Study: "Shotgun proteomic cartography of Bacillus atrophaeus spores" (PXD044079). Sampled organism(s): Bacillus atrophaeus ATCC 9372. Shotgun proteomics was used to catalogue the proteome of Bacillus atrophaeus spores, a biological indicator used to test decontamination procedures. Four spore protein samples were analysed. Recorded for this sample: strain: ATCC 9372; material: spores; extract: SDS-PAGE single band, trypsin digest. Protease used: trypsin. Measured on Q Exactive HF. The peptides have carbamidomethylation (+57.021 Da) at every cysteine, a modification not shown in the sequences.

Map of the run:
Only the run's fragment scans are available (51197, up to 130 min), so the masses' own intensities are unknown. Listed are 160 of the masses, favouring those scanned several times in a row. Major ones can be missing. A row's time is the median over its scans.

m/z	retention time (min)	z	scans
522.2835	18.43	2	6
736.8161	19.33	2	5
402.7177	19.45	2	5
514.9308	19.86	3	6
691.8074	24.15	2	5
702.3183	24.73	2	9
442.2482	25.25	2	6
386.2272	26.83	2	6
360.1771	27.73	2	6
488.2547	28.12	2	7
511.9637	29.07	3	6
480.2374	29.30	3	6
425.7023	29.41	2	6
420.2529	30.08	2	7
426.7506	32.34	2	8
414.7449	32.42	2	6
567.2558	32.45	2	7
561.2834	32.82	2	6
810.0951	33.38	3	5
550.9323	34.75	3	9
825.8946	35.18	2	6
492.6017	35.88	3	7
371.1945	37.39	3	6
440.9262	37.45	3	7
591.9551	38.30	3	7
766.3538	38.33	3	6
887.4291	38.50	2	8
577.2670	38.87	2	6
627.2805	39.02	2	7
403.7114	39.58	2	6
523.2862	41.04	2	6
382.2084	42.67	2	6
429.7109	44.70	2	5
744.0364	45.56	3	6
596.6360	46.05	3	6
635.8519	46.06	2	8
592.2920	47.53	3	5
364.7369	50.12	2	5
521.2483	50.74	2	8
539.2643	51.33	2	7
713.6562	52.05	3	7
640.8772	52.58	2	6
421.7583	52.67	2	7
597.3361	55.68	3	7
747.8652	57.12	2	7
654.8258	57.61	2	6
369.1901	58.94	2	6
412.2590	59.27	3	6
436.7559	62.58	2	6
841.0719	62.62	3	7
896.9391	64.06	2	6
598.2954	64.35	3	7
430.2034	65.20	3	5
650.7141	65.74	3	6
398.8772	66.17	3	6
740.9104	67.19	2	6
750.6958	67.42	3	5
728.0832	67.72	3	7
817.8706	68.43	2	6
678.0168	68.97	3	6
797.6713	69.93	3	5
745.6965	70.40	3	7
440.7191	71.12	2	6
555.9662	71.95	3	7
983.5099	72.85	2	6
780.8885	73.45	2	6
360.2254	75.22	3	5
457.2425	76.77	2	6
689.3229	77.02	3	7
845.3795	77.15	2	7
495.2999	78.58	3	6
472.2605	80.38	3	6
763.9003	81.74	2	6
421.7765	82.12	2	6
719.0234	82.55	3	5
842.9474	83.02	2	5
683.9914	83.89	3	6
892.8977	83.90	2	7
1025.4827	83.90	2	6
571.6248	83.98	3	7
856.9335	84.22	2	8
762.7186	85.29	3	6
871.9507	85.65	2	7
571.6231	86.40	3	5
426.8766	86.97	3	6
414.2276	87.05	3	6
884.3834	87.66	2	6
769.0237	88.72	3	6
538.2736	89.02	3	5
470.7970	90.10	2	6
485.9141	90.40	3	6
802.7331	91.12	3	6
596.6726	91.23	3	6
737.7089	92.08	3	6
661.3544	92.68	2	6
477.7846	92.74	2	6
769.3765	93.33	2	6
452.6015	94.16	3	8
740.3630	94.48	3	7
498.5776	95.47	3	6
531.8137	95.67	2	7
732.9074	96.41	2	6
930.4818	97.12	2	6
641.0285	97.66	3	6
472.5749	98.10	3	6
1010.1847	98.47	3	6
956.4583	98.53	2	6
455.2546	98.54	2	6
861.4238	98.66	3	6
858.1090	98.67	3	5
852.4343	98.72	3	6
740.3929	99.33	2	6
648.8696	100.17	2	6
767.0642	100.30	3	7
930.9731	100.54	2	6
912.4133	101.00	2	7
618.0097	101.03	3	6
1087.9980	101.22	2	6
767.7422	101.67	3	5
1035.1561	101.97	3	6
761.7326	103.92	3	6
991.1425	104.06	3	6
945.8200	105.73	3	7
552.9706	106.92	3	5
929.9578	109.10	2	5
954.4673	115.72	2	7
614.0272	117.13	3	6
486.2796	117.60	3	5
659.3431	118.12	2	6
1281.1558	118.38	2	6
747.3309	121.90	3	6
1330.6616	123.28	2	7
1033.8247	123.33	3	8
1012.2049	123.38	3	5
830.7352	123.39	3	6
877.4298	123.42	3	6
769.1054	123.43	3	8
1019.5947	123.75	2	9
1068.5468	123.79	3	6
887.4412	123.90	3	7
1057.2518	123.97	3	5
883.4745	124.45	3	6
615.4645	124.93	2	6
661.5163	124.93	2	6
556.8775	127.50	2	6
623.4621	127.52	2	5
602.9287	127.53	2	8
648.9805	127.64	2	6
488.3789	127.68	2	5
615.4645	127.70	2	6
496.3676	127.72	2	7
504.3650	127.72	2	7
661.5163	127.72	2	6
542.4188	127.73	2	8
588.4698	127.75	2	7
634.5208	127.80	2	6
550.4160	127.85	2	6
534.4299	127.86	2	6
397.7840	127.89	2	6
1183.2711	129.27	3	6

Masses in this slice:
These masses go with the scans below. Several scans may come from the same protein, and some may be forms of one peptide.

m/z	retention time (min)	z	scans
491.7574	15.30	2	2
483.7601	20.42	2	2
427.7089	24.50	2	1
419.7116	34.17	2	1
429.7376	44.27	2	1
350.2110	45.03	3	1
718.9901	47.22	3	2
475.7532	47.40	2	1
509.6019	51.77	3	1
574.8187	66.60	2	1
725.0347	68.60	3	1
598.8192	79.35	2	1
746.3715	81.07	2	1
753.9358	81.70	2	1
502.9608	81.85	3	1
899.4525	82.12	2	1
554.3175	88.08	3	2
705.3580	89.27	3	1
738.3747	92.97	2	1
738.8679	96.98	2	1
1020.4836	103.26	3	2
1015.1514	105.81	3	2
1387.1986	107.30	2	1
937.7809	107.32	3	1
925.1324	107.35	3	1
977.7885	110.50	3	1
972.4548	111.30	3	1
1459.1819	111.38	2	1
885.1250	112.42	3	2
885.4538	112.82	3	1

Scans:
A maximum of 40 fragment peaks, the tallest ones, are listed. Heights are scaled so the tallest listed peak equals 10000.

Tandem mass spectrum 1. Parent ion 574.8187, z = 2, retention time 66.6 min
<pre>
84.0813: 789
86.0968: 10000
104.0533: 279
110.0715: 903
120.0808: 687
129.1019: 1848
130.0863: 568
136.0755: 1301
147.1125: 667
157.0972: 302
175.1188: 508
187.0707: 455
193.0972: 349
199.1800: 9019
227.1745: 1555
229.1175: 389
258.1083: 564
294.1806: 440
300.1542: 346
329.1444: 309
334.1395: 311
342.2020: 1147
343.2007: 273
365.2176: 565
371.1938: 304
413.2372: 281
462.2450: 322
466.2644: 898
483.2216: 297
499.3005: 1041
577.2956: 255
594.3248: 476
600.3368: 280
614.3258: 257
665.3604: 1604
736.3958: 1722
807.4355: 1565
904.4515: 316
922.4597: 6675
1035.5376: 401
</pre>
Best candidate: LIDAAAQTAFK
Probability correct: 0.99
Peak assignments:
86.0968 L/I immonium
199.1800 a2
922.4597 y9
129.1019 y1-H2O
736.3958 y7
665.3604 y6
807.4355 y8
227.1745 b2
342.2020 b3
466.2644 y4
84.0813 K-NH3 immonium
120.0808 F immonium
147.1125 y1
130.0863 y1-NH3
365.2176 y3
258.1083 DAA internal
594.3248 y5
187.0707 DA internal
294.1806 y2
1035.5376 y10
229.1175 ID internal
300.1542 IDA internal
904.4515 y9-H2O
329.1444 DAAA internal
371.1938 IDAA internal
413.2372 b4
577.2956 y5-NH3

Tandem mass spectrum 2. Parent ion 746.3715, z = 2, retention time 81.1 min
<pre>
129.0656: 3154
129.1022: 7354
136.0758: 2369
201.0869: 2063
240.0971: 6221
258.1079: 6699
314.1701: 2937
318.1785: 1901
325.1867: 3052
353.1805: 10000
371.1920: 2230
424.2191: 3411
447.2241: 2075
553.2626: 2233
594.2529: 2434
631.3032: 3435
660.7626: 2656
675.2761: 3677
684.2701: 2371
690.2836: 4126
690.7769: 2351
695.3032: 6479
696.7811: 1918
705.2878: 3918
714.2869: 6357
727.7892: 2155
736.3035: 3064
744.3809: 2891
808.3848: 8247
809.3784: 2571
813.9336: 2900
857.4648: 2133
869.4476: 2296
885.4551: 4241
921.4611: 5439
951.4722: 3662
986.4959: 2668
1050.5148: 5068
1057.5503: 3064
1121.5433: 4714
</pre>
Best candidate: EQLAEIITM[+15.9949]ENGK
Probability correct: 0.99
Peak assignments:
353.1805 b3-H2O
808.3848 y7
129.1022 y1-H2O
258.1079 b2
695.3032 y6
240.0971 b2-H2O
921.4611 y8
1050.5148 y9
1121.5433 y10
631.3032 y6-CH4SO
424.2191 b4-H2O
1057.5503 y10-CH4SO
314.1701 LAE internal
594.2529 y5
553.2626 b5-H2O
371.1920 b3
447.2241 y4
201.0869 AE internal
318.1785 y3

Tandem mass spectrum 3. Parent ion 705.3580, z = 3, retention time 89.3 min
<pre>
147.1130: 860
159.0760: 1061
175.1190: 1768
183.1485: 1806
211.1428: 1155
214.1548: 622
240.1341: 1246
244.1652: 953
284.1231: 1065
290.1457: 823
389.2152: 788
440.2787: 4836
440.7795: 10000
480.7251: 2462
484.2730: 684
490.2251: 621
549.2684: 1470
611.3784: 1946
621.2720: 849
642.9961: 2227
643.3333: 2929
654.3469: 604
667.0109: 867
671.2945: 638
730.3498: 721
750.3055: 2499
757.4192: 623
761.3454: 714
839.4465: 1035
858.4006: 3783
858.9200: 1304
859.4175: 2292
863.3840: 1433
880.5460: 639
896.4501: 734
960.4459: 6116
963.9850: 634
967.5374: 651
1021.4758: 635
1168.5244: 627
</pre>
Best candidate: DAPLKEIEEKPLEMAEDR with an M+1 precursor
Probability correct: 0.99
Peak assignments:
960.4459 y8
643.3333 y16+++ M+1
750.3055 y6
480.7251 y8++
859.4175 y14++ M+1
642.9961 y16+++
175.1190 y1
863.3840 y7
858.9200 y14++
284.1231 b3
159.0760 a2
621.2720 y5
290.1457 y2
730.3498 y12++
963.9850 y16++
490.2251 y4
654.3469 b6

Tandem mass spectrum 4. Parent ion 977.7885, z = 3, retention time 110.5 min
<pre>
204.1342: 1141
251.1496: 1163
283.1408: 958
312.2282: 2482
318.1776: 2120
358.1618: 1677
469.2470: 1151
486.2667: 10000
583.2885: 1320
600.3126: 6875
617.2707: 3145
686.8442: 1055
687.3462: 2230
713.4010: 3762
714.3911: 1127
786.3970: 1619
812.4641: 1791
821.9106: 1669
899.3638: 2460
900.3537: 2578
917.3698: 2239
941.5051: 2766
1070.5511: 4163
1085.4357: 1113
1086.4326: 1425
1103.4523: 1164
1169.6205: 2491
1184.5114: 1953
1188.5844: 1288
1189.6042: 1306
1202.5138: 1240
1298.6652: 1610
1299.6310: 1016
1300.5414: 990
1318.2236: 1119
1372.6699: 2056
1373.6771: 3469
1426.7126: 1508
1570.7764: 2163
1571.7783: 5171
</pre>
Best candidate: M[+15.9949]QNNINGEWVDSTGAEVEEVINPANGK
Probability correct: 0.99
Peak assignments:
486.2667 y5
600.3126 y6
1070.5511 y10
713.4010 y7
617.2707 b5
941.5051 y9
900.3537 b8-NH3
1169.6205 y11
899.3638 b8-H2O
917.3698 b8
318.1776 y3
1184.5114 b10-H2O
812.4641 y8
358.1618 EVE internal
1298.6652 y12
1426.7126 y14
1086.4326 b9-NH3
583.2885 y6-NH3
1202.5138 b10
1103.4523 b9
469.2470 y5-NH3
204.1342 y2
1085.4357 b9-H2O
1300.5414 b11-NH3
283.1408 NPA internal

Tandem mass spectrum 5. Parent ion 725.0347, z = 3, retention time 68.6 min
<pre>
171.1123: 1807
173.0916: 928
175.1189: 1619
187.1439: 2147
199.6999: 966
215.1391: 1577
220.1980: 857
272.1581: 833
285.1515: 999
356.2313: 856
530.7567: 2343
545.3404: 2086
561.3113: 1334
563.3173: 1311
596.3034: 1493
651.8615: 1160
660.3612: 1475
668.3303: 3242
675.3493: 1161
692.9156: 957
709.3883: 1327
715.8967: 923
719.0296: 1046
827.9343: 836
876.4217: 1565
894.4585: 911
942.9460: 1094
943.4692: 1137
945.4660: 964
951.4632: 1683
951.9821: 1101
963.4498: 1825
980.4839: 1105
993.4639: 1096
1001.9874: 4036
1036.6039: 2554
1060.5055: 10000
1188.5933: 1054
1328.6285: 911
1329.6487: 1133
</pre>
Best candidate: GLTDDQLNKKPSADEWSIR
Probability correct: 0.90
Peak assignments:
1060.5055 y9
1001.9874 y17++
668.3303 y17+++
530.7567 y9++
187.1439 LT-CO internal
963.4498 y8
171.1123 b2
951.4632 y16++
175.1189 y1
215.1391 LT internal
876.4217 y7
561.3113 y4
993.4639 y17-NH3++
942.9460 y16-NH3++
1188.5933 y10
719.0296 precursor-H2O+++
827.9343 y14-NH3++
272.1581 b3

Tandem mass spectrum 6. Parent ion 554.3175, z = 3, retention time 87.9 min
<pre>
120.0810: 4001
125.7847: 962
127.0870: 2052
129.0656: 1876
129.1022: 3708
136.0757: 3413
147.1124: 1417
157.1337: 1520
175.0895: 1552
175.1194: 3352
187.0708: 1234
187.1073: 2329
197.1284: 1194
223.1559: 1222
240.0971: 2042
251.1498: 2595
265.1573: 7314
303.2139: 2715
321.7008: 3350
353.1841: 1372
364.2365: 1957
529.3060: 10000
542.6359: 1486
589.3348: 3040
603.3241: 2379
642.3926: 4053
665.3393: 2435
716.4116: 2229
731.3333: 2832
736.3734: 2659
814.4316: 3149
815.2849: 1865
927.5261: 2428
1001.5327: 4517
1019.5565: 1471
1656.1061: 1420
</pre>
Best candidate: EQLLHLLGDLPEKR
Probability correct: 0.99
Peak assignments:
529.3060 y4
265.1573 y4++
1001.5327 b9-H2O
642.3926 y5
175.1194 y1
321.7008 y5++
814.4316 y7
589.3348 y10++
303.2139 y2
251.1498 LH internal
927.5261 y8
603.3241 b5-H2O
716.4116 b6-H2O
240.0971 b2-H2O
364.2365 LLH internal
1019.5565 b9
353.1841 b3-H2O
223.1559 LH-CO internal

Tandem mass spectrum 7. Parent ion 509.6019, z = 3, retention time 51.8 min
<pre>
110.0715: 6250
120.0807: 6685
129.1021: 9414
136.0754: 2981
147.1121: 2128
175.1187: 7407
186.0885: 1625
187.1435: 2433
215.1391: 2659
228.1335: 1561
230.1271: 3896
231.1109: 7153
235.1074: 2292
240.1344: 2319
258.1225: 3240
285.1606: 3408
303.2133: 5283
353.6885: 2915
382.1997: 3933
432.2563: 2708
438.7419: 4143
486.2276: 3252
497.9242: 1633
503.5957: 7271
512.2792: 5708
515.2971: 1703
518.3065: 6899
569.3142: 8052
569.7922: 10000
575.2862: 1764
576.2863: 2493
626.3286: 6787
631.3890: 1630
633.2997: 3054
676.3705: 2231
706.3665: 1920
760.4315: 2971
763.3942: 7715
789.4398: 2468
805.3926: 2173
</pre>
Best candidate: QFIDFIGHHEKR
Probability correct: 0.99
Peak assignments:
569.7922 y9++
569.3142 y4
763.3942 y6
175.1187 y1
503.5957 precursor-H2O+++
626.3286 y10++
120.0807 F immonium
110.0715 H immonium
512.2792 y8++
303.2133 y2
438.7419 y7++
382.1997 y6++
285.1606 y4++
486.2276 b4-H2O
258.1225 b2-H2O
633.2997 b5-H2O
353.6885 y5++
432.2563 y3
706.3665 y5

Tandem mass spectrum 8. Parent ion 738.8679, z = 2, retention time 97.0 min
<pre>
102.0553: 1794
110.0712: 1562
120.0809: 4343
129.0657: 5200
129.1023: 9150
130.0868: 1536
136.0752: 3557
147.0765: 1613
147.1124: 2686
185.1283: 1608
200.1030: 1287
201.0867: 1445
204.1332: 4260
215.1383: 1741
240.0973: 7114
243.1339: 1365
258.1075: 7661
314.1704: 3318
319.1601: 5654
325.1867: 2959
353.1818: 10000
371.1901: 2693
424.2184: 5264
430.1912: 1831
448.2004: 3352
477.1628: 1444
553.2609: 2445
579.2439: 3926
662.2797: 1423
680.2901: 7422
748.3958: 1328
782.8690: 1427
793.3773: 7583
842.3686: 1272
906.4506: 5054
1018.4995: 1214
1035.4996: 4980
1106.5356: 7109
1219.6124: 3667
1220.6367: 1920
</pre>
Against scan 2, this peptide measures about 15.01 Da lighter. The peaks in common include that scan's b2 and b3. Shifted by that mass: that scan's y5 to 579.2439, y6 to 680.2901, y7 to 793.3773, y8 to 906.4506, y9 to 1035.4996.
Best candidate: EQLAEIITMEN[+0.9840]GK
Probability correct: 0.99
Peak assignments:
353.1818 b3-H2O
129.1023 y1-H2O
258.1075 b2
793.3773 y7
680.2901 y6
240.0973 b2-H2O
1106.5356 y10
319.1601 y3
424.2184 b4-H2O
906.4506 y8
1035.4996 y9
204.1332 y2
579.2439 y5
1219.6124 y11
448.2004 y4
314.1704 LAE internal
371.1901 b3
147.1124 y1
553.2609 b5-H2O
430.1912 y4-H2O
102.0553 a1
215.1383 IT internal
185.1283 LA internal
130.0868 y1-NH3
201.0867 AE internal
477.1628 TMEN[+0.9840] internal
662.2797 y6-H2O
243.1339 EI internal

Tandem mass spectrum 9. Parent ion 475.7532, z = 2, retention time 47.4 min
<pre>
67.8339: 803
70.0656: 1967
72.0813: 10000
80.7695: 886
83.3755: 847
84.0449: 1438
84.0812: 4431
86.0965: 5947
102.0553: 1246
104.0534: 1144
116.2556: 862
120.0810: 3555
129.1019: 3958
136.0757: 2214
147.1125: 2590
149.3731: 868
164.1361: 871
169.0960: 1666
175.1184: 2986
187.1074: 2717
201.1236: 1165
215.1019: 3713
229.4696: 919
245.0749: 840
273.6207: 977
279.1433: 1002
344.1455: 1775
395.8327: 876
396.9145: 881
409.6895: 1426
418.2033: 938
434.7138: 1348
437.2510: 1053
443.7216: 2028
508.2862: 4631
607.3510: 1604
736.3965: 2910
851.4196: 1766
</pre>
Best candidate: VDEVAYVR
Probability correct: 0.99
Peak assignments:
72.0813 V immonium
508.2862 y4
215.1019 b2
175.1184 y1
736.3965 y6
187.1074 a2
136.0757 Y immonium
344.1455 b3
851.4196 y7
607.3510 y5
84.0449 E-H2O immonium
102.0553 E immonium
437.2510 y3
245.0749 DE internal

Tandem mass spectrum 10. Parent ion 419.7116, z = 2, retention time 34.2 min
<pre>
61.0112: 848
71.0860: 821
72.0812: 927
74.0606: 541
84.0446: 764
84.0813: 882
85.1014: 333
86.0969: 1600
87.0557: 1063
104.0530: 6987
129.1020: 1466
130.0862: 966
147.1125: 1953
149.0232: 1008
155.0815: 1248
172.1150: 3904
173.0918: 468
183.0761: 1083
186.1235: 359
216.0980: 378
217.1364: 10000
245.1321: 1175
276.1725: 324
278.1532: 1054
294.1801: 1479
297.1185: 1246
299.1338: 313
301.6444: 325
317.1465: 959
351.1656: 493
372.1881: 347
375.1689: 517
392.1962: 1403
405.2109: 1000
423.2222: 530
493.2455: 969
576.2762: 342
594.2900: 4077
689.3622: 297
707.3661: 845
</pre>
Best candidate: MLTTNMK
Probability correct: 0.99
Peak assignments:
217.1364 a2
104.0530 M immonium
594.2900 y5
147.1125 y1
86.0969 L/I immonium
129.1020 y1-H2O
392.1962 y3
245.1321 b2
87.0557 N immonium
278.1532 y2
493.2455 y4
130.0862 y1-NH3
317.1465 TTN internal
84.0813 K-NH3 immonium
707.3661 y6
74.0606 T immonium
375.1689 y3-NH3
216.0980 TN internal
576.2762 y5-H2O
299.1338 TTN-H2O internal
689.3622 y6-H2O

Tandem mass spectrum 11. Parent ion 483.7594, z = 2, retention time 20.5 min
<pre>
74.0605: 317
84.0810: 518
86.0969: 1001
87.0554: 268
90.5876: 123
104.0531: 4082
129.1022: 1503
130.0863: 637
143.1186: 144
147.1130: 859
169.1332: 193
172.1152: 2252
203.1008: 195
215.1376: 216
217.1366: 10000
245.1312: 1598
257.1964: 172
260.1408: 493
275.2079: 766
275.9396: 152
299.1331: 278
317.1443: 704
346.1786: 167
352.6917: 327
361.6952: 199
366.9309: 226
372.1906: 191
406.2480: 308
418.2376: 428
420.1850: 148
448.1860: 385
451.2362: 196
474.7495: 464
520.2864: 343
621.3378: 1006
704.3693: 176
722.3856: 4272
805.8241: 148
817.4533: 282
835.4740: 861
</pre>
Relative to scan 10, this peptide measures about 128.10 Da heavier. Shared peaks include scan 10's b2 and y1. Moved by the same mass: that scan's y2 to 406.2480 (y3 here), y3 to 520.2864 (y4 here), y4 to 621.3378 (y5 here), y5 to 722.3856 (y6 here), y6 to 835.4740 (y7 here).
Best candidate: MLTTNMKK
Probability correct: 0.99
Peak assignments:
217.1366 a2
722.3856 y6
104.0531 M immonium
245.1312 b2
129.1022 y1-H2O
621.3378 y5
86.0969 L/I immonium
835.4740 y7
147.1130 y1
275.2079 y2
317.1443 TTN internal
130.0863 y1-NH3
84.0810 K-NH3 immonium
260.1408 MK internal
474.7495 precursor-H2O++
418.2376 y7++
448.1860 TTNM internal
520.2864 y4
352.6917 y6-H2O++
74.0605 T immonium
406.2480 y3
817.4533 y7-H2O
299.1331 TTN-H2O internal
87.0554 N immonium
215.1376 LT internal
361.6952 y6++
203.1008 TT internal
704.3693 y6-H2O
257.1964 y2-H2O
346.1786 b3

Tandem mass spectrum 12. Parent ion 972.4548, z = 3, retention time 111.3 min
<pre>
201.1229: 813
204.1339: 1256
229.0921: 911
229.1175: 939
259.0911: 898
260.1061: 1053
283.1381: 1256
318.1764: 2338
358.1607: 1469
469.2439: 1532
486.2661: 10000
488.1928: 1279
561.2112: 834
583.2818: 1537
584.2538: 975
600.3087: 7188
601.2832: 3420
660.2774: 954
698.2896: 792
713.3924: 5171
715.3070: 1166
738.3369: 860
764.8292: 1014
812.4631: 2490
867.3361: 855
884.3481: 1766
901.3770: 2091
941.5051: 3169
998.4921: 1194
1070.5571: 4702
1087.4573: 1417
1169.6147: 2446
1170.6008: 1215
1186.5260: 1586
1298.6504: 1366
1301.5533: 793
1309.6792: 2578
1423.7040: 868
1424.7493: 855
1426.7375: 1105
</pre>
Compared with scan 4, this peptide measures about 16.00 Da lighter. Recurring here: scan 4's y5, y6, y7, y8, y9, y10, y11 and y12. Moved by the same mass: scan 4's b5 to 601.2832, b8 to 901.3770, b9 to 1087.4573, b10 to 1186.5260.
Best candidate: MQNNINGEWVDSTGAEVEEVINPANGK
Probability correct: 0.99
Peak assignments:
486.2661 y5
600.3087 y6
713.3924 y7
1070.5571 y10
601.2832 b5
941.5051 y9
812.4631 y8
1169.6147 y11
318.1764 y3
901.3770 b8
884.3481 b8-NH3
1186.5260 b10
583.2818 y6-NH3
469.2439 y5-NH3
358.1607 EVE internal
1087.4573 b9
1298.6504 y12
488.1928 b4
204.1339 y2
283.1381 NPA internal
715.3070 b6
260.1061 b2
584.2538 b5-NH3
229.1175 EV internal
229.0921 NN internal
259.0911 EE internal
201.1229 EV-CO internal
1301.5533 b11
698.2896 b6-NH3

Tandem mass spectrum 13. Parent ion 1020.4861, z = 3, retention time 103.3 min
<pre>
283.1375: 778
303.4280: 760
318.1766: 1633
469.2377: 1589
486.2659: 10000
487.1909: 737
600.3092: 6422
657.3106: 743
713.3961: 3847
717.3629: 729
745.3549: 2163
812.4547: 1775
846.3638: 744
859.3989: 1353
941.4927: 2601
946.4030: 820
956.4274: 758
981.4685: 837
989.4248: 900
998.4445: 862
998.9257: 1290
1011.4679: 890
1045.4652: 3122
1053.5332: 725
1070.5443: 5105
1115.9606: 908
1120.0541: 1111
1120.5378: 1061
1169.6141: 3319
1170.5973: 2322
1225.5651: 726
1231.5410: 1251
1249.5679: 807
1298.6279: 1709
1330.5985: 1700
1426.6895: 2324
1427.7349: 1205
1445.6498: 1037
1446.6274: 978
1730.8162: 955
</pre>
Compared with scan 4, this peptide measures about 128.09 Da heavier. The peaks in common include scan 4's y5, y6, y7, y8, y9, y10, y11 and y14. Moved by the same mass: that scan's b5 to 745.3549 (b6 here), b8 to 1045.4652 (b9 here), b9 to 1231.5410 (b10 here), b10 to 1330.5985 (b11 here).
Best candidate: KM[+15.9949]QNNINGEWVDSTGAEVEEVINPANGK
Probability correct: 0.99
Peak assignments:
486.2659 y5
600.3092 y6
1070.5443 y10
713.3961 y7
1169.6141 y11
1045.4652 b9
941.4927 y9
1426.6895 y14
745.3549 b6
812.4547 y8
1298.6279 y12
1330.5985 b11
318.1766 y3
469.2377 y5-NH3
859.3989 b7
1231.5410 b10
1445.6498 b12
1115.9606 b20-NH3++
981.4685 b9-CH4SO
283.1375 NPA internal
657.3106 b11-NH3++
487.1909 NGEW internal
717.3629 a6
1053.5332 y10-NH3

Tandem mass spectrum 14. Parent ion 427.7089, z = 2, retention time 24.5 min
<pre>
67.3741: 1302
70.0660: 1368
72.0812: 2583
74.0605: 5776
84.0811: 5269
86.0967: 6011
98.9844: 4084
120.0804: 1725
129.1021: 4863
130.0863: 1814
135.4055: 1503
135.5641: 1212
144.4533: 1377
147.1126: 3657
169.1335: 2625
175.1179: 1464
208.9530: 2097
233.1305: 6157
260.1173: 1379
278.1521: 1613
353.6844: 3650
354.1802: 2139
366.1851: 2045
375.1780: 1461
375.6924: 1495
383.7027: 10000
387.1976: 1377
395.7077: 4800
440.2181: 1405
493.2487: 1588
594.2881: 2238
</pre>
Compared with scan 10, this peptide measures about 15.99 Da heavier. Recurring here: scan 10's y1, y2, y4 and y5.
Best candidate: M[+15.9949]LTTNMK
Probability correct: 0.99
Peak assignments:
233.1305 a2
86.0967 L/I immonium
74.0605 T immonium
84.0811 K-NH3 immonium
129.1021 y1-H2O
395.7077 precursor-CH4SO++
147.1126 y1
594.2881 y5
130.0863 y1-NH3
278.1521 y2
493.2487 y4

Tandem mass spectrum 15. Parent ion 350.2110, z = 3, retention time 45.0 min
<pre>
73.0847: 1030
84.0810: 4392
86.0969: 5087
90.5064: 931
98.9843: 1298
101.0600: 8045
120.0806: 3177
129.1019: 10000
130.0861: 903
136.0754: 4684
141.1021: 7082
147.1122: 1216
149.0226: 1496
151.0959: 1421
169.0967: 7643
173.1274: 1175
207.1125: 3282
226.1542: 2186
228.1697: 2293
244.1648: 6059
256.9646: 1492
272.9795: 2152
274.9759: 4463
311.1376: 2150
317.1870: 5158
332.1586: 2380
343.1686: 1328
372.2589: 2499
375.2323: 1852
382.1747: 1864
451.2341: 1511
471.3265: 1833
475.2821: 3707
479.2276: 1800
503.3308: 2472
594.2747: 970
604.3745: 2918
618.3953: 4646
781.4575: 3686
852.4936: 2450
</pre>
Best candidate: VPAYFVKPK
Probability correct: 0.99
Peak assignments:
129.1019 y1-H2O
244.1648 y2
317.1870 y8+++
136.0754 Y immonium
618.3953 y5
84.0810 K-NH3 immonium
475.2821 y8++
781.4575 y6
120.0806 F immonium
372.2589 y3
852.4936 y7
332.1586 PAY internal
226.1542 y2-H2O
382.1747 AYF internal
471.3265 y4
479.2276 PAYF internal
147.1122 y1
130.0861 y1-NH3

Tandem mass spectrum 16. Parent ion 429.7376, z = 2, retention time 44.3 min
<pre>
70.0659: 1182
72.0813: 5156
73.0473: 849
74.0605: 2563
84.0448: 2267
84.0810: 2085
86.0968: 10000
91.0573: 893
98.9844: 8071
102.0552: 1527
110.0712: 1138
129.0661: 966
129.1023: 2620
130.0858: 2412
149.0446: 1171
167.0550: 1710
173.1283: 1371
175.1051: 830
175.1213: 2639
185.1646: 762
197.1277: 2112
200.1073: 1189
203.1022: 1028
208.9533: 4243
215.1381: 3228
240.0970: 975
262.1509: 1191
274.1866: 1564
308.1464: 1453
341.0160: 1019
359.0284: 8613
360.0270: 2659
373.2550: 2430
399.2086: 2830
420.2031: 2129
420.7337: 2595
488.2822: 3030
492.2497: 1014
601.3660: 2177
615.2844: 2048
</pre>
Best candidate: QELDVVR
Probability correct: 0.99
Peak assignments:
86.0968 L/I immonium
72.0813 V immonium
488.2822 y4
175.1213 y1
420.7337 precursor-H2O++
373.2550 y3
84.0448 E-H2O immonium
601.3660 y5
274.1866 y2
102.0552 E immonium
240.0970 b2-H2O

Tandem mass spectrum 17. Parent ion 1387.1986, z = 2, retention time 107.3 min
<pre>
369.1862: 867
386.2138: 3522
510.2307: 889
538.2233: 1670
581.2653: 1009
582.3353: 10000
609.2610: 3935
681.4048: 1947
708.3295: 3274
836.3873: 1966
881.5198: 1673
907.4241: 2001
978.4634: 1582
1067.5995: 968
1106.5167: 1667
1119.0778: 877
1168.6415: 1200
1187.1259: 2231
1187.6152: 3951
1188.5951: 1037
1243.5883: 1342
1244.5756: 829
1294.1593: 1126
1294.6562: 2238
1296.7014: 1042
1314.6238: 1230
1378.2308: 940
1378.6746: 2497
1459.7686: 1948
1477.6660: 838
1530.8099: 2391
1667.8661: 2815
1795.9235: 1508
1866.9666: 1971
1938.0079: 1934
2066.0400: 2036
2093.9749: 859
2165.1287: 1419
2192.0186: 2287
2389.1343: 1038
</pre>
Best candidate: ADVDHAVQAAQHAYQTWSLVPVPNR
Probability correct: 0.99
Peak assignments:
582.3353 y5
609.2610 b6
386.2138 y3
708.3295 b7
1667.8661 y14
1378.6746 precursor-NH3++
1530.8099 y13
2192.0186 b20
1294.6562 y23++ M+1
1187.1259 y21++
2066.0400 y18
907.4241 b9
1866.9666 y16
836.3873 b8
1459.7686 y12
681.4048 y6
1938.0079 y17
881.5198 y8
538.2233 b5
1106.5167 b11
978.4634 b10
1795.9235 y15
2165.1287 y19
1243.5883 b12
1314.6238 b13
1168.6415 y10
1294.1593 y23++
1296.7014 y11
581.2653 a6
1067.5995 y9
510.2307 a5
369.1862 y3-NH3
1477.6660 b14

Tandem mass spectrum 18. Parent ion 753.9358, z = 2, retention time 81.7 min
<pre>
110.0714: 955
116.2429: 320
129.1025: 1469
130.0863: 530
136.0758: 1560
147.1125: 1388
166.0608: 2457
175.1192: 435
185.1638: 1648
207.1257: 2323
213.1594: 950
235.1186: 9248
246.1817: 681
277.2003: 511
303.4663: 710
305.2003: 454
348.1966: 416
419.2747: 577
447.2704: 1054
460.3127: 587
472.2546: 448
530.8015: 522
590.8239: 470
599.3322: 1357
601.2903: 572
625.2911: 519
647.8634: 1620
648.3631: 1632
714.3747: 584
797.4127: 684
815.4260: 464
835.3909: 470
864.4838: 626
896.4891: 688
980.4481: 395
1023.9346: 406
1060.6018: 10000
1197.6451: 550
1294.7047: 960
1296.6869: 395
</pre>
Best candidate: VLPHPVFQELTVK
Probability correct: 0.99
Peak assignments:
1060.6018 y9
235.1186 PH internal
207.1257 PH-CO internal
185.1638 a2
648.3631 y11++ M+1
647.8634 y11++
129.1025 y1-H2O
147.1125 y1
599.3322 y10++
447.2704 b4
1294.7047 y11
110.0714 H immonium
213.1594 b2
246.1817 y2
864.4838 y7
460.3127 y4
419.2747 a4
1197.6451 y10
130.0863 y1-NH3
530.8015 y9++
590.8239 y10-NH3++
472.2546 PVFQ internal

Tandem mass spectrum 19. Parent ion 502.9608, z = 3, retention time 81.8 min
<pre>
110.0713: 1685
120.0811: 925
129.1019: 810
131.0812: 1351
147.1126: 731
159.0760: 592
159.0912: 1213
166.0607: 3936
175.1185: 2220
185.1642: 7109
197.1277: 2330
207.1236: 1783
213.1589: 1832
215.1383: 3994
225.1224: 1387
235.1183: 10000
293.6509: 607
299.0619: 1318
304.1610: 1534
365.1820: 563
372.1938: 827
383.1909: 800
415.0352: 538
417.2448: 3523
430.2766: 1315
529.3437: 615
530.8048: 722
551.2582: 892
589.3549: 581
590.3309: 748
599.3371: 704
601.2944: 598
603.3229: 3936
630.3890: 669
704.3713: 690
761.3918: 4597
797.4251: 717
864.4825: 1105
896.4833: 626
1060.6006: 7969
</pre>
The same neutral mass as scan 18, in a different charge state and at about the same time. Shared peaks include that scan's b2, y1, y7, y9, y9++ and y10++.
Best candidate: VLPHPVFQELTVK
Probability correct: 0.99
Peak assignments:
1060.6006 y9
185.1642 a2
213.1589 b2
110.0713 H immonium
864.4825 y7
120.0811 F immonium
129.1019 y1-H2O
590.3309 y10-H2O++
147.1126 y1
530.8048 y9++
599.3371 y10++
601.2944 PVFQE internal
589.3549 y5

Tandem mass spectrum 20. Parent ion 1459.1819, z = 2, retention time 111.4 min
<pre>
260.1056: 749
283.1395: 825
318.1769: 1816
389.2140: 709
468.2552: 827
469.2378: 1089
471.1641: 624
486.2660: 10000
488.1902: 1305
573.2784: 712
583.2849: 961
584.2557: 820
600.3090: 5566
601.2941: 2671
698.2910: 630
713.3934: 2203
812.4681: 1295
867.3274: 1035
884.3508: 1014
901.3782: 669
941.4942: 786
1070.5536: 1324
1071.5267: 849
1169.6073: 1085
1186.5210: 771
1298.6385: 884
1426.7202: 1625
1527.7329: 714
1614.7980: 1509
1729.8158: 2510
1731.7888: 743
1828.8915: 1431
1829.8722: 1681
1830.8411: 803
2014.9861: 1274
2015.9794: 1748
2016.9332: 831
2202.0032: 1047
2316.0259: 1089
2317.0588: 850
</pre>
Best candidate: MQNNINGEWVDSTGAEVEEVINPANGK with an M+2 precursor
Probability correct: 0.99
Peak assignments:
486.2660 y5
600.3090 y6
1729.8158 y17
713.3934 y7
318.1769 y3
2015.9794 y19 M+1
1426.7202 y14
1614.7980 y16
1828.8915 y18
1070.5536 y10
488.1902 b4
812.4681 y8
2014.9861 y19
469.2378 y5-NH3
2316.0259 b21
1169.6073 y11
884.3508 b8-NH3
583.2849 y6-NH3
1298.6385 y12
283.1395 NPA internal
584.2557 b5-NH3
941.4942 y9
1186.5210 b10
260.1056 b2
389.2140 y4
901.3782 b8
698.2910 b6-NH3
471.1641 b4-NH3

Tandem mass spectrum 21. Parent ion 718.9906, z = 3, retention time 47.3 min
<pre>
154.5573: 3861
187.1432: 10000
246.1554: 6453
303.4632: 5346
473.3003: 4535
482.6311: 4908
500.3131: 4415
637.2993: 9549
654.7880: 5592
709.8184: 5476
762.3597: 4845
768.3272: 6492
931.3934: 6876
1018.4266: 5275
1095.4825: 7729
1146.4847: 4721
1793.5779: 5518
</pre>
Best candidate: KAPSHFEPDQSYMSGSQMK
Probability correct: 0.90
Peak assignments:
637.2993 y6
931.3934 y8
768.3272 y7
1018.4266 y9
1146.4847 y10

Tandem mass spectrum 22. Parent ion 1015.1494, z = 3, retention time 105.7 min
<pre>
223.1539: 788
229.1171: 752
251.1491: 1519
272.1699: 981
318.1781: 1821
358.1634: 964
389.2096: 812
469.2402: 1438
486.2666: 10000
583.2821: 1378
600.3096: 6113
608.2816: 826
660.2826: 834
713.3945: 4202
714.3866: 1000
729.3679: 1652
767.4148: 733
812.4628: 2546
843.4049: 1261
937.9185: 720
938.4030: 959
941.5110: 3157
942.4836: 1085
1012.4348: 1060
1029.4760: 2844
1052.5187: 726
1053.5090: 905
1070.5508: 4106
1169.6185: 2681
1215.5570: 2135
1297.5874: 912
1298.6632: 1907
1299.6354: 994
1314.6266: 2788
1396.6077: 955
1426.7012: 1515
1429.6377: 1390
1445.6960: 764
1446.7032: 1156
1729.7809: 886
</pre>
Relative to scan 13, the neutral mass is about 16.01 Da lighter. Recurring here: scan 13's y5, y6, y7, y8, y9, y10, y11 and y14. Moved by the same mass: that scan's b7 to 843.4049, b9 to 1029.4760, b10 to 1215.5570, b12 to 1429.6377.
Best candidate: KMQNNINGEWVDSTGAEVEEVINPANGK
Probability correct: 0.99
Peak assignments:
486.2666 y5
600.3096 y6
713.3945 y7
1070.5508 y10
941.5110 y9
1029.4760 b9
1314.6266 b11
1169.6185 y11
812.4628 y8
1215.5570 b10
1298.6632 y12
318.1781 y3
729.3679 b6
1426.7012 y14
469.2402 y5-NH3
1429.6377 b12
583.2821 y6-NH3
843.4049 b7
1012.4348 b9-NH3
358.1634 EVE internal
1297.5874 b11-NH3
1053.5090 y10-NH3
608.2816 b10++
389.2096 y4
229.1171 EV internal
1052.5187 y10-H2O
937.9185 b17++

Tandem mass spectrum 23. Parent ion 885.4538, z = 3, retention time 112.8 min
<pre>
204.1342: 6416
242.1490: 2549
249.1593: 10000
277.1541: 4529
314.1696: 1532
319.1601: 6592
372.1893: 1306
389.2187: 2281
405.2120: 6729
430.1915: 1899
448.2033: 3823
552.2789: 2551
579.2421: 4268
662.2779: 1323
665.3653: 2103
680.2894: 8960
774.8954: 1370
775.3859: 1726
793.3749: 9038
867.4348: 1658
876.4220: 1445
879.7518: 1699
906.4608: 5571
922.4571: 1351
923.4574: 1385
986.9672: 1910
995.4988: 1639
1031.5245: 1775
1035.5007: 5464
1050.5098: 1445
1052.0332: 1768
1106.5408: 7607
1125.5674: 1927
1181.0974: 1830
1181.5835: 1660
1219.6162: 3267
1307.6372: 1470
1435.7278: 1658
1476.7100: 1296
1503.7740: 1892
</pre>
Relative to scan 8, the neutral mass is about 1177.62 Da heavier. The peaks in common include that scan's y4, y5, y6, y7, y8, y9, y10 and y11. Shifted by that mass: scan 8's b2 to 1435.7278 (b11 here).
Best candidate: YLQFLQEQKEQLAEIITMEN[+0.9840]GK
Probability correct: 0.99
Peak assignments:
249.1593 a2
793.3749 y7
680.2894 y6
1106.5408 y10
405.2120 b3
319.1601 y3
204.1342 y2
906.4608 y8
1035.5007 y9
277.1541 b2
579.2421 y5
448.2033 y4
1219.6162 y11
552.2789 b4
242.1490 LQ internal
389.2187 LQF internal
665.3653 b5
1125.5674 y19++
986.9672 y17-NH3++
430.1915 y4-H2O
1181.0974 y20-NH3++
1052.0332 y18++
1435.7278 b11
995.4988 y17++
314.1696 LAE internal
923.4574 b7 M+1
774.8954 b12++
922.4571 b7
662.2779 y6-H2O
1476.7100 y13

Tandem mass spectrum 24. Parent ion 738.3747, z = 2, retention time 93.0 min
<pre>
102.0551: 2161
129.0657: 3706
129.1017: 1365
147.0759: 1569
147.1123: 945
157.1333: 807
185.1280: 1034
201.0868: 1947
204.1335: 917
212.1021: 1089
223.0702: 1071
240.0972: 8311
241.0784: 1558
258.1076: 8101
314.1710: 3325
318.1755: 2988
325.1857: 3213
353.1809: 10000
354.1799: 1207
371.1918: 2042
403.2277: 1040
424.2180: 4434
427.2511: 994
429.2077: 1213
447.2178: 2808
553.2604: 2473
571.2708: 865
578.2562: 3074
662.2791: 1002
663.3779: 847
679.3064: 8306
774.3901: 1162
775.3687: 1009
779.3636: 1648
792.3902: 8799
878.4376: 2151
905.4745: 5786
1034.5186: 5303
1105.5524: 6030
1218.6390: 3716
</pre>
Against scan 8, this peptide measures about 0.99 Da lighter. Recurring here: that scan's b2, b3, y1 and y2. Shifted by that mass: that scan's y3 to 318.1755, y4 to 447.2178, y5 to 578.2562, y6 to 679.3064, y7 to 792.3902.
Best candidate: EQLAEIITMENGK
Probability correct: 0.99
Peak assignments:
353.1809 b3-H2O
792.3902 y7
240.0972 b2-H2O
679.3064 y6
258.1076 b2
1105.5524 y10
905.4745 y8
1034.5186 y9
424.2180 b4-H2O
1218.6390 y11
314.1710 LAE internal
578.2562 y5
318.1755 y3
447.2178 y4
553.2604 b5-H2O
102.0551 a1
371.1918 b3
201.0868 AE internal
241.0784 b2-NH3
129.1017 y1-H2O
429.2077 y4-H2O
185.1280 LA internal
775.3687 y7-NH3
662.2791 y6-NH3
427.2511 LAEI internal
147.1123 y1
204.1335 y2
571.2708 b5
157.1333 LA-CO internal
Looks chimeric with: LGEHNIDVLEGNEQFINAAK, charge 3, m/z 737.71; its peaks: y4 403.2277, y6 663.3779, b7 779.3636, b8 878.4376

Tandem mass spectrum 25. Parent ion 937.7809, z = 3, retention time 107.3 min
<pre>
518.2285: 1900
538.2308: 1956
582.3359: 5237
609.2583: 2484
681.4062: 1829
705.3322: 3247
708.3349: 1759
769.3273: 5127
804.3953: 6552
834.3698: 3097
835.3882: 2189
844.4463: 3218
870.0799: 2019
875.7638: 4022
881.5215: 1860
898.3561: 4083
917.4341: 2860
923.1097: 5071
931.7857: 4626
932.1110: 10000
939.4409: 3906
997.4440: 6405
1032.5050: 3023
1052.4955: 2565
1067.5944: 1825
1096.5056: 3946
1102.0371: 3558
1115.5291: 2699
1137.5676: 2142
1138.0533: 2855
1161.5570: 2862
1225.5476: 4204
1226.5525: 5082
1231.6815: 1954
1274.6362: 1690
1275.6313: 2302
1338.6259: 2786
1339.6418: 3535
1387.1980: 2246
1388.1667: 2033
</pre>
Best candidate: unidentified

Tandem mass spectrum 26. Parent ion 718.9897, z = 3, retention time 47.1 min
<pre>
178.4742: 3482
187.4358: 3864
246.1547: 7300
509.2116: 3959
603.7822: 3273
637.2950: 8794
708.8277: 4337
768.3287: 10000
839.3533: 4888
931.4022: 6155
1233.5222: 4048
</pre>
The same precursor as scan 21 and at about the same time. The peaks in common include that scan's y6, y7 and y8.
Best candidate: KAPSHFEPDQSYMSGSQMK
Probability correct: 0.60
Peak assignments:
768.3287 y7
637.2950 y6
931.4022 y8
603.7822 b11-H2O++

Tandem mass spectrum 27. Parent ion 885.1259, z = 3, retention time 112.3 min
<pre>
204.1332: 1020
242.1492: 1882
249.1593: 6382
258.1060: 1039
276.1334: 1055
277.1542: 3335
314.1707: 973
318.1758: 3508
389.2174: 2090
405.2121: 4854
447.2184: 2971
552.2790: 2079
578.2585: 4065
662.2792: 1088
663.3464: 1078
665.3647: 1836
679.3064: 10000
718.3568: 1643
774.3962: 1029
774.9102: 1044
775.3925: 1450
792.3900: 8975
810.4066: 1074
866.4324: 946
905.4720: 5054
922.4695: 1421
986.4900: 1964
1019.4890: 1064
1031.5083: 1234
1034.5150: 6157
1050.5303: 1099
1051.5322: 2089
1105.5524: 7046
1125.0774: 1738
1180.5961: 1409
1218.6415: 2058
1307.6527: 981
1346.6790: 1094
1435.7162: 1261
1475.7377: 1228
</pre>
Against scan 23, the neutral mass is about 0.98 Da lighter. Shared peaks include scan 23's b2, b3, b4, b5, b7, b11, b12++ and y2. Moved by the same mass: that scan's y3 to 318.1758, y4 to 447.2184, y5 to 578.2585, y6 to 679.3064, y7 to 792.3900.
Best candidate: YLQFLQEQKEQLAEIITMENGK
Probability correct: 0.99
Peak assignments:
679.3064 y6
792.3900 y7
1105.5524 y10
249.1593 a2
1034.5150 y9
905.4720 y8
405.2121 b3
578.2585 y5
318.1758 y3
277.1542 b2
447.2184 y4
389.2174 LQF internal
1051.5322 y18++
552.2790 b4
1218.6415 y11
986.4900 y17-NH3++
242.1492 LQ internal
665.3647 b5
1125.0774 y19++
718.3568 b11++
922.4695 b7
1180.5961 y20-NH3++
1435.7162 b11
1475.7377 y13
1050.5303 b8
662.2792 y6-NH3
276.1334 QF internal
774.9102 b12++
258.1060 QE internal
204.1332 y2
1307.6527 b10
314.1707 LAE internal
866.4324 b14-NH3++

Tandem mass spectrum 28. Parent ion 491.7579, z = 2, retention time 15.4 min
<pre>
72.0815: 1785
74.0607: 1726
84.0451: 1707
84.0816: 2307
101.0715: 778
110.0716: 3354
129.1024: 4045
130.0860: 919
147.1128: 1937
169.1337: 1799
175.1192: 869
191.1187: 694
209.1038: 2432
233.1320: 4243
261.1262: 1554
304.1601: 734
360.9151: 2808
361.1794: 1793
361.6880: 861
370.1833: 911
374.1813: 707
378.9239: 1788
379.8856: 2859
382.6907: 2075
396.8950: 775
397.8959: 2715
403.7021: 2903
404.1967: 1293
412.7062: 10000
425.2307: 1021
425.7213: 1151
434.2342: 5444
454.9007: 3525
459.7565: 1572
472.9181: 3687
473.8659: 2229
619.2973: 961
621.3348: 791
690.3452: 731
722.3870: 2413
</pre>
Relative to scan 11, this peptide measures about 16.00 Da heavier. Recurring here: that scan's y1, y5 and y6. Shifted by that mass: that scan's b2 to 261.1262.
Best candidate: M[+15.9949]LTTNMKK
Probability correct: 0.90
Peak assignments:
233.1320 a2
129.1024 y1-H2O
722.3870 y6
84.0816 K-NH3 immonium
147.1128 y1
74.0607 T immonium
459.7565 precursor-CH4SO++
261.1262 b2
130.0860 y1-NH3
621.3348 y5

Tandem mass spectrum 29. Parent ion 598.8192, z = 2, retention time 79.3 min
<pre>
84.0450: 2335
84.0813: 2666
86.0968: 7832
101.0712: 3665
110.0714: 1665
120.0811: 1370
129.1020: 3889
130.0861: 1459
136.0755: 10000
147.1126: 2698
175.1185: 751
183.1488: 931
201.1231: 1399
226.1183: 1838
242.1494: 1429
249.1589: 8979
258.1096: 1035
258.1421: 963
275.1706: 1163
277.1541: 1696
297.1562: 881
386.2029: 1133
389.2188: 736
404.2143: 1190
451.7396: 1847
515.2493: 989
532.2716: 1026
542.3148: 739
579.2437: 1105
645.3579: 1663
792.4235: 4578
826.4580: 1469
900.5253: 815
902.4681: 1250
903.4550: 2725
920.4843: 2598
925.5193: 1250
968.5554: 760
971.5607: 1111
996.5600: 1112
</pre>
Best candidate: YLQFLQEQK
Probability correct: 0.99
Peak assignments:
136.0755 Y immonium
249.1589 a2
86.0968 L/I immonium
792.4235 y6
129.1020 y1-H2O
101.0712 Q immonium
903.4550 y7-NH3
147.1126 y1
84.0813 K-NH3 immonium
920.4843 y7
84.0450 E-H2O immonium
451.7396 y7-H2O++
277.1541 b2
645.3579 y5
130.0861 y1-NH3
242.1494 LQ internal
120.0811 F immonium
902.4681 y7-H2O
404.2143 y3
275.1706 y2
386.2029 y3-H2O
258.1096 QE internal
532.2716 y4
515.2493 y4-NH3
258.1421 y2-NH3
389.2188 LQF internal

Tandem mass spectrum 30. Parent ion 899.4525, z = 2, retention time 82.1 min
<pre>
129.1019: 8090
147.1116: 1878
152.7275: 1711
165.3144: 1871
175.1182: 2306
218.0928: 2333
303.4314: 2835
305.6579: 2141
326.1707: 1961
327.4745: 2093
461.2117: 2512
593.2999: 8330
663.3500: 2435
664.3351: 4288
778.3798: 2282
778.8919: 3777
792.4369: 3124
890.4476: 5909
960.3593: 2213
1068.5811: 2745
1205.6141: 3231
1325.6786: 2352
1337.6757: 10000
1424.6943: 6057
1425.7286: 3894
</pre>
Best candidate: ELTEGAEYLKAPSFSR
Probability correct: 0.90
Peak assignments:
593.2999 y5
890.4476 precursor-H2O++
664.3351 y6
1205.6141 b11
792.4369 y7
1068.5811 y9
663.3500 y12++
1325.6786 y12
175.1182 y1
778.3798 y14++
326.1707 b3-H2O

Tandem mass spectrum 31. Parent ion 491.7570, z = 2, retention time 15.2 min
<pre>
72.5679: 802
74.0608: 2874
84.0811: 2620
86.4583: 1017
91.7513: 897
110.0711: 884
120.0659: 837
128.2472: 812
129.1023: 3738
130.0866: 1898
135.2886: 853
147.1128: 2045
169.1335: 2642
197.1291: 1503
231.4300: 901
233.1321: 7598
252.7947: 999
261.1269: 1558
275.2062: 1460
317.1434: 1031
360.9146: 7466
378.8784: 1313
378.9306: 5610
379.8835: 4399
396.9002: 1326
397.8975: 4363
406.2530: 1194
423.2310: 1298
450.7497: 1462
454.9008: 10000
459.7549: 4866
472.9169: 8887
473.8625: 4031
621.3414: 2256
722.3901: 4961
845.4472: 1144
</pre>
Same precursor as scan 28 and at about the same time. The peaks in common include scan 28's b2, y1, y5 and y6.
Best candidate: M[+15.9949]LTTNMKK
Probability correct: 0.99
Peak assignments:
233.1321 a2
722.3901 y6
459.7549 precursor-CH4SO++
129.1023 y1-H2O
74.0608 T immonium
84.0811 K-NH3 immonium
621.3414 y5
147.1128 y1
130.0866 y1-NH3
261.1269 b2
197.1291 b2-CH4SO
275.2062 y2
406.2530 y3

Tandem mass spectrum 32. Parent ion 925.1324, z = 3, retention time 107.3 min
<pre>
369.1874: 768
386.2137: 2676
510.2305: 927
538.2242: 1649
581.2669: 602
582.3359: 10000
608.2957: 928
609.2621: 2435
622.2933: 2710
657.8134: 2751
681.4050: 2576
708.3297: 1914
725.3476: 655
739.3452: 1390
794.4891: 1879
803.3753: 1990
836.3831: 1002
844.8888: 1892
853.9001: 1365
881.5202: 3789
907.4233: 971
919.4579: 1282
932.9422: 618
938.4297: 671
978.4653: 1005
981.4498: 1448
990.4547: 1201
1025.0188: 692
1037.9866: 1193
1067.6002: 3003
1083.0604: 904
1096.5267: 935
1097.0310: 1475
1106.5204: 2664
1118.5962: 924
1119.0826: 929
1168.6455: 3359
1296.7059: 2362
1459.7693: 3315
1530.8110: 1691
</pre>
Same neutral mass as scan 17, at another charge and at about the same time. The peaks in common include that scan's y5, y6, y8, y9, y10, y11, y12 and y13.
Best candidate: ADVDHAVQAAQHAYQTWSLVPVPNR
Probability correct: 0.99
Peak assignments:
582.3359 y5
881.5202 y8
1168.6455 y10
1459.7693 y12
1067.6002 y9
657.8134 b13++
622.2933 b12++
386.2137 y3
1106.5204 b11
681.4050 y6
609.2621 b6
1296.7059 y11
803.3753 b15++
708.3297 b7
844.8888 b16-H2O++
794.4891 y7
1530.8110 y13
538.2242 b5
1097.0310 b20++ M+1
981.4498 b18-H2O++
739.3452 b14++
853.9001 b16++
919.4579 precursor-NH3+++
990.4547 b18++
1037.9866 b19-H2O++
978.4653 b10
836.3831 b8
907.4233 b9
1096.5267 b20++
510.2305 a5
1118.5962 y20++
1083.0604 y19++
369.1874 y3-NH3
1025.0188 y18-NH3++
938.4297 b17-NH3++
581.2669 a6

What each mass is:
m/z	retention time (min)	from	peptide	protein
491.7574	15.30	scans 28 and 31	M[+15.9949]LTTNMKK	iolA
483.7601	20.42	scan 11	MLTTNMKK	iolA
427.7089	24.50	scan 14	M[+15.9949]LTTNMK	iolA
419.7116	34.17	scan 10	MLTTNMK	iolA
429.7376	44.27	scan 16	QELDVVR	DinB-like domain-containing protein (A0ABM5M0Q0)
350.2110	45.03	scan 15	VPAYFVKPK	Hydrolase (A0ABM5LZZ2)
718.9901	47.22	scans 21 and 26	KAPSHFEPDQSYMSGSQMK	DinB-like domain-containing protein (A0ABM5M0Q0)
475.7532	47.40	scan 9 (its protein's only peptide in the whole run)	VDEVAYVR	nrdR (rests on one peptide)
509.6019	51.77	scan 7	QFIDFIGHHEKR	DinB-like domain-containing protein (A0ABM5M0Q0)
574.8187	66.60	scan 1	LIDAAAQTAFK	DinB-like domain-containing protein (A0ABM5M0Q0)
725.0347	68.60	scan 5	GLTDDQLNKKPSADEWSIR	DinB-like domain-containing protein (A0ABM5M0Q0)
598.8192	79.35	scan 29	YLQFLQEQK	iolA
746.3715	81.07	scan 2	EQLAEIITM[+15.9949]ENGK	iolA
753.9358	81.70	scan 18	VLPHPVFQELTVK	DinB-like domain-containing protein (A0ABM5M0Q0)
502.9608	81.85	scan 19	VLPHPVFQELTVK	DinB-like domain-containing protein (A0ABM5M0Q0)
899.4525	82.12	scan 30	ELTEGAEYLKAPSFSR	Hydrolase (A0ABM5LZZ2)
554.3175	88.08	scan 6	EQLLHLLGDLPEKR	Hydrolase (A0ABM5LZZ2)
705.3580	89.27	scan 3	DAPLKEIEEKPLEMAEDR with an M+1 precursor	DinB-like domain-containing protein (A0ABM5M0Q0)
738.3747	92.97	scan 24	EQLAEIITMENGK	iolA
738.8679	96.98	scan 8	EQLAEIITMEN[+0.9840]GK	iolA
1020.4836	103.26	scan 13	KM[+15.9949]QNNINGEWVDSTGAEVEEVINPANGK	iolA
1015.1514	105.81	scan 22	KMQNNINGEWVDSTGAEVEEVINPANGK	iolA
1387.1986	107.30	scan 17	ADVDHAVQAAQHAYQTWSLVPVPNR	iolA
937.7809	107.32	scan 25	unlabelled	-
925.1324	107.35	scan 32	ADVDHAVQAAQHAYQTWSLVPVPNR	iolA
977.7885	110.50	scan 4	M[+15.9949]QNNINGEWVDSTGAEVEEVINPANGK	iolA
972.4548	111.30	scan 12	MQNNINGEWVDSTGAEVEEVINPANGK	iolA
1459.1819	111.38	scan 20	MQNNINGEWVDSTGAEVEEVINPANGK with an M+2 precursor	iolA
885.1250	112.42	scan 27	YLQFLQEQKEQLAEIITMENGK	iolA
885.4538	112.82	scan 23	YLQFLQEQKEQLAEIITMEN[+0.9840]GK	iolA

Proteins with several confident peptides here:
- Scans 1, 3, 5, 7, 16, 18, 19 and 21: 7 peptides of DinB-like domain-containing protein (BATR1942_13330, A0ABM5M0Q0). These scans cover residues 33-51, 59-69, 74-91, 96-121 and 139-163 of its 175 residues. Scan 26 may belong here too.
- Scans 2, 4, 8, 10, 11, 12, 13, 14, 17, 20, 22, 23, 24, 27, 28, 29, 31 and 32: 8 peptides of Malonate-semialdehyde dehydrogenase (iolA, A0ABN3Z6U2). These scans cover residues 1-35, 46-70 and 77-98 of its 484 residues.
- Scans 6, 15 and 30: 3 peptides of Hydrolase (BATR1942_12915, A0ABM5LZZ2). These scans cover residues 7-20, 50-58 and 83-98 of its 299 residues.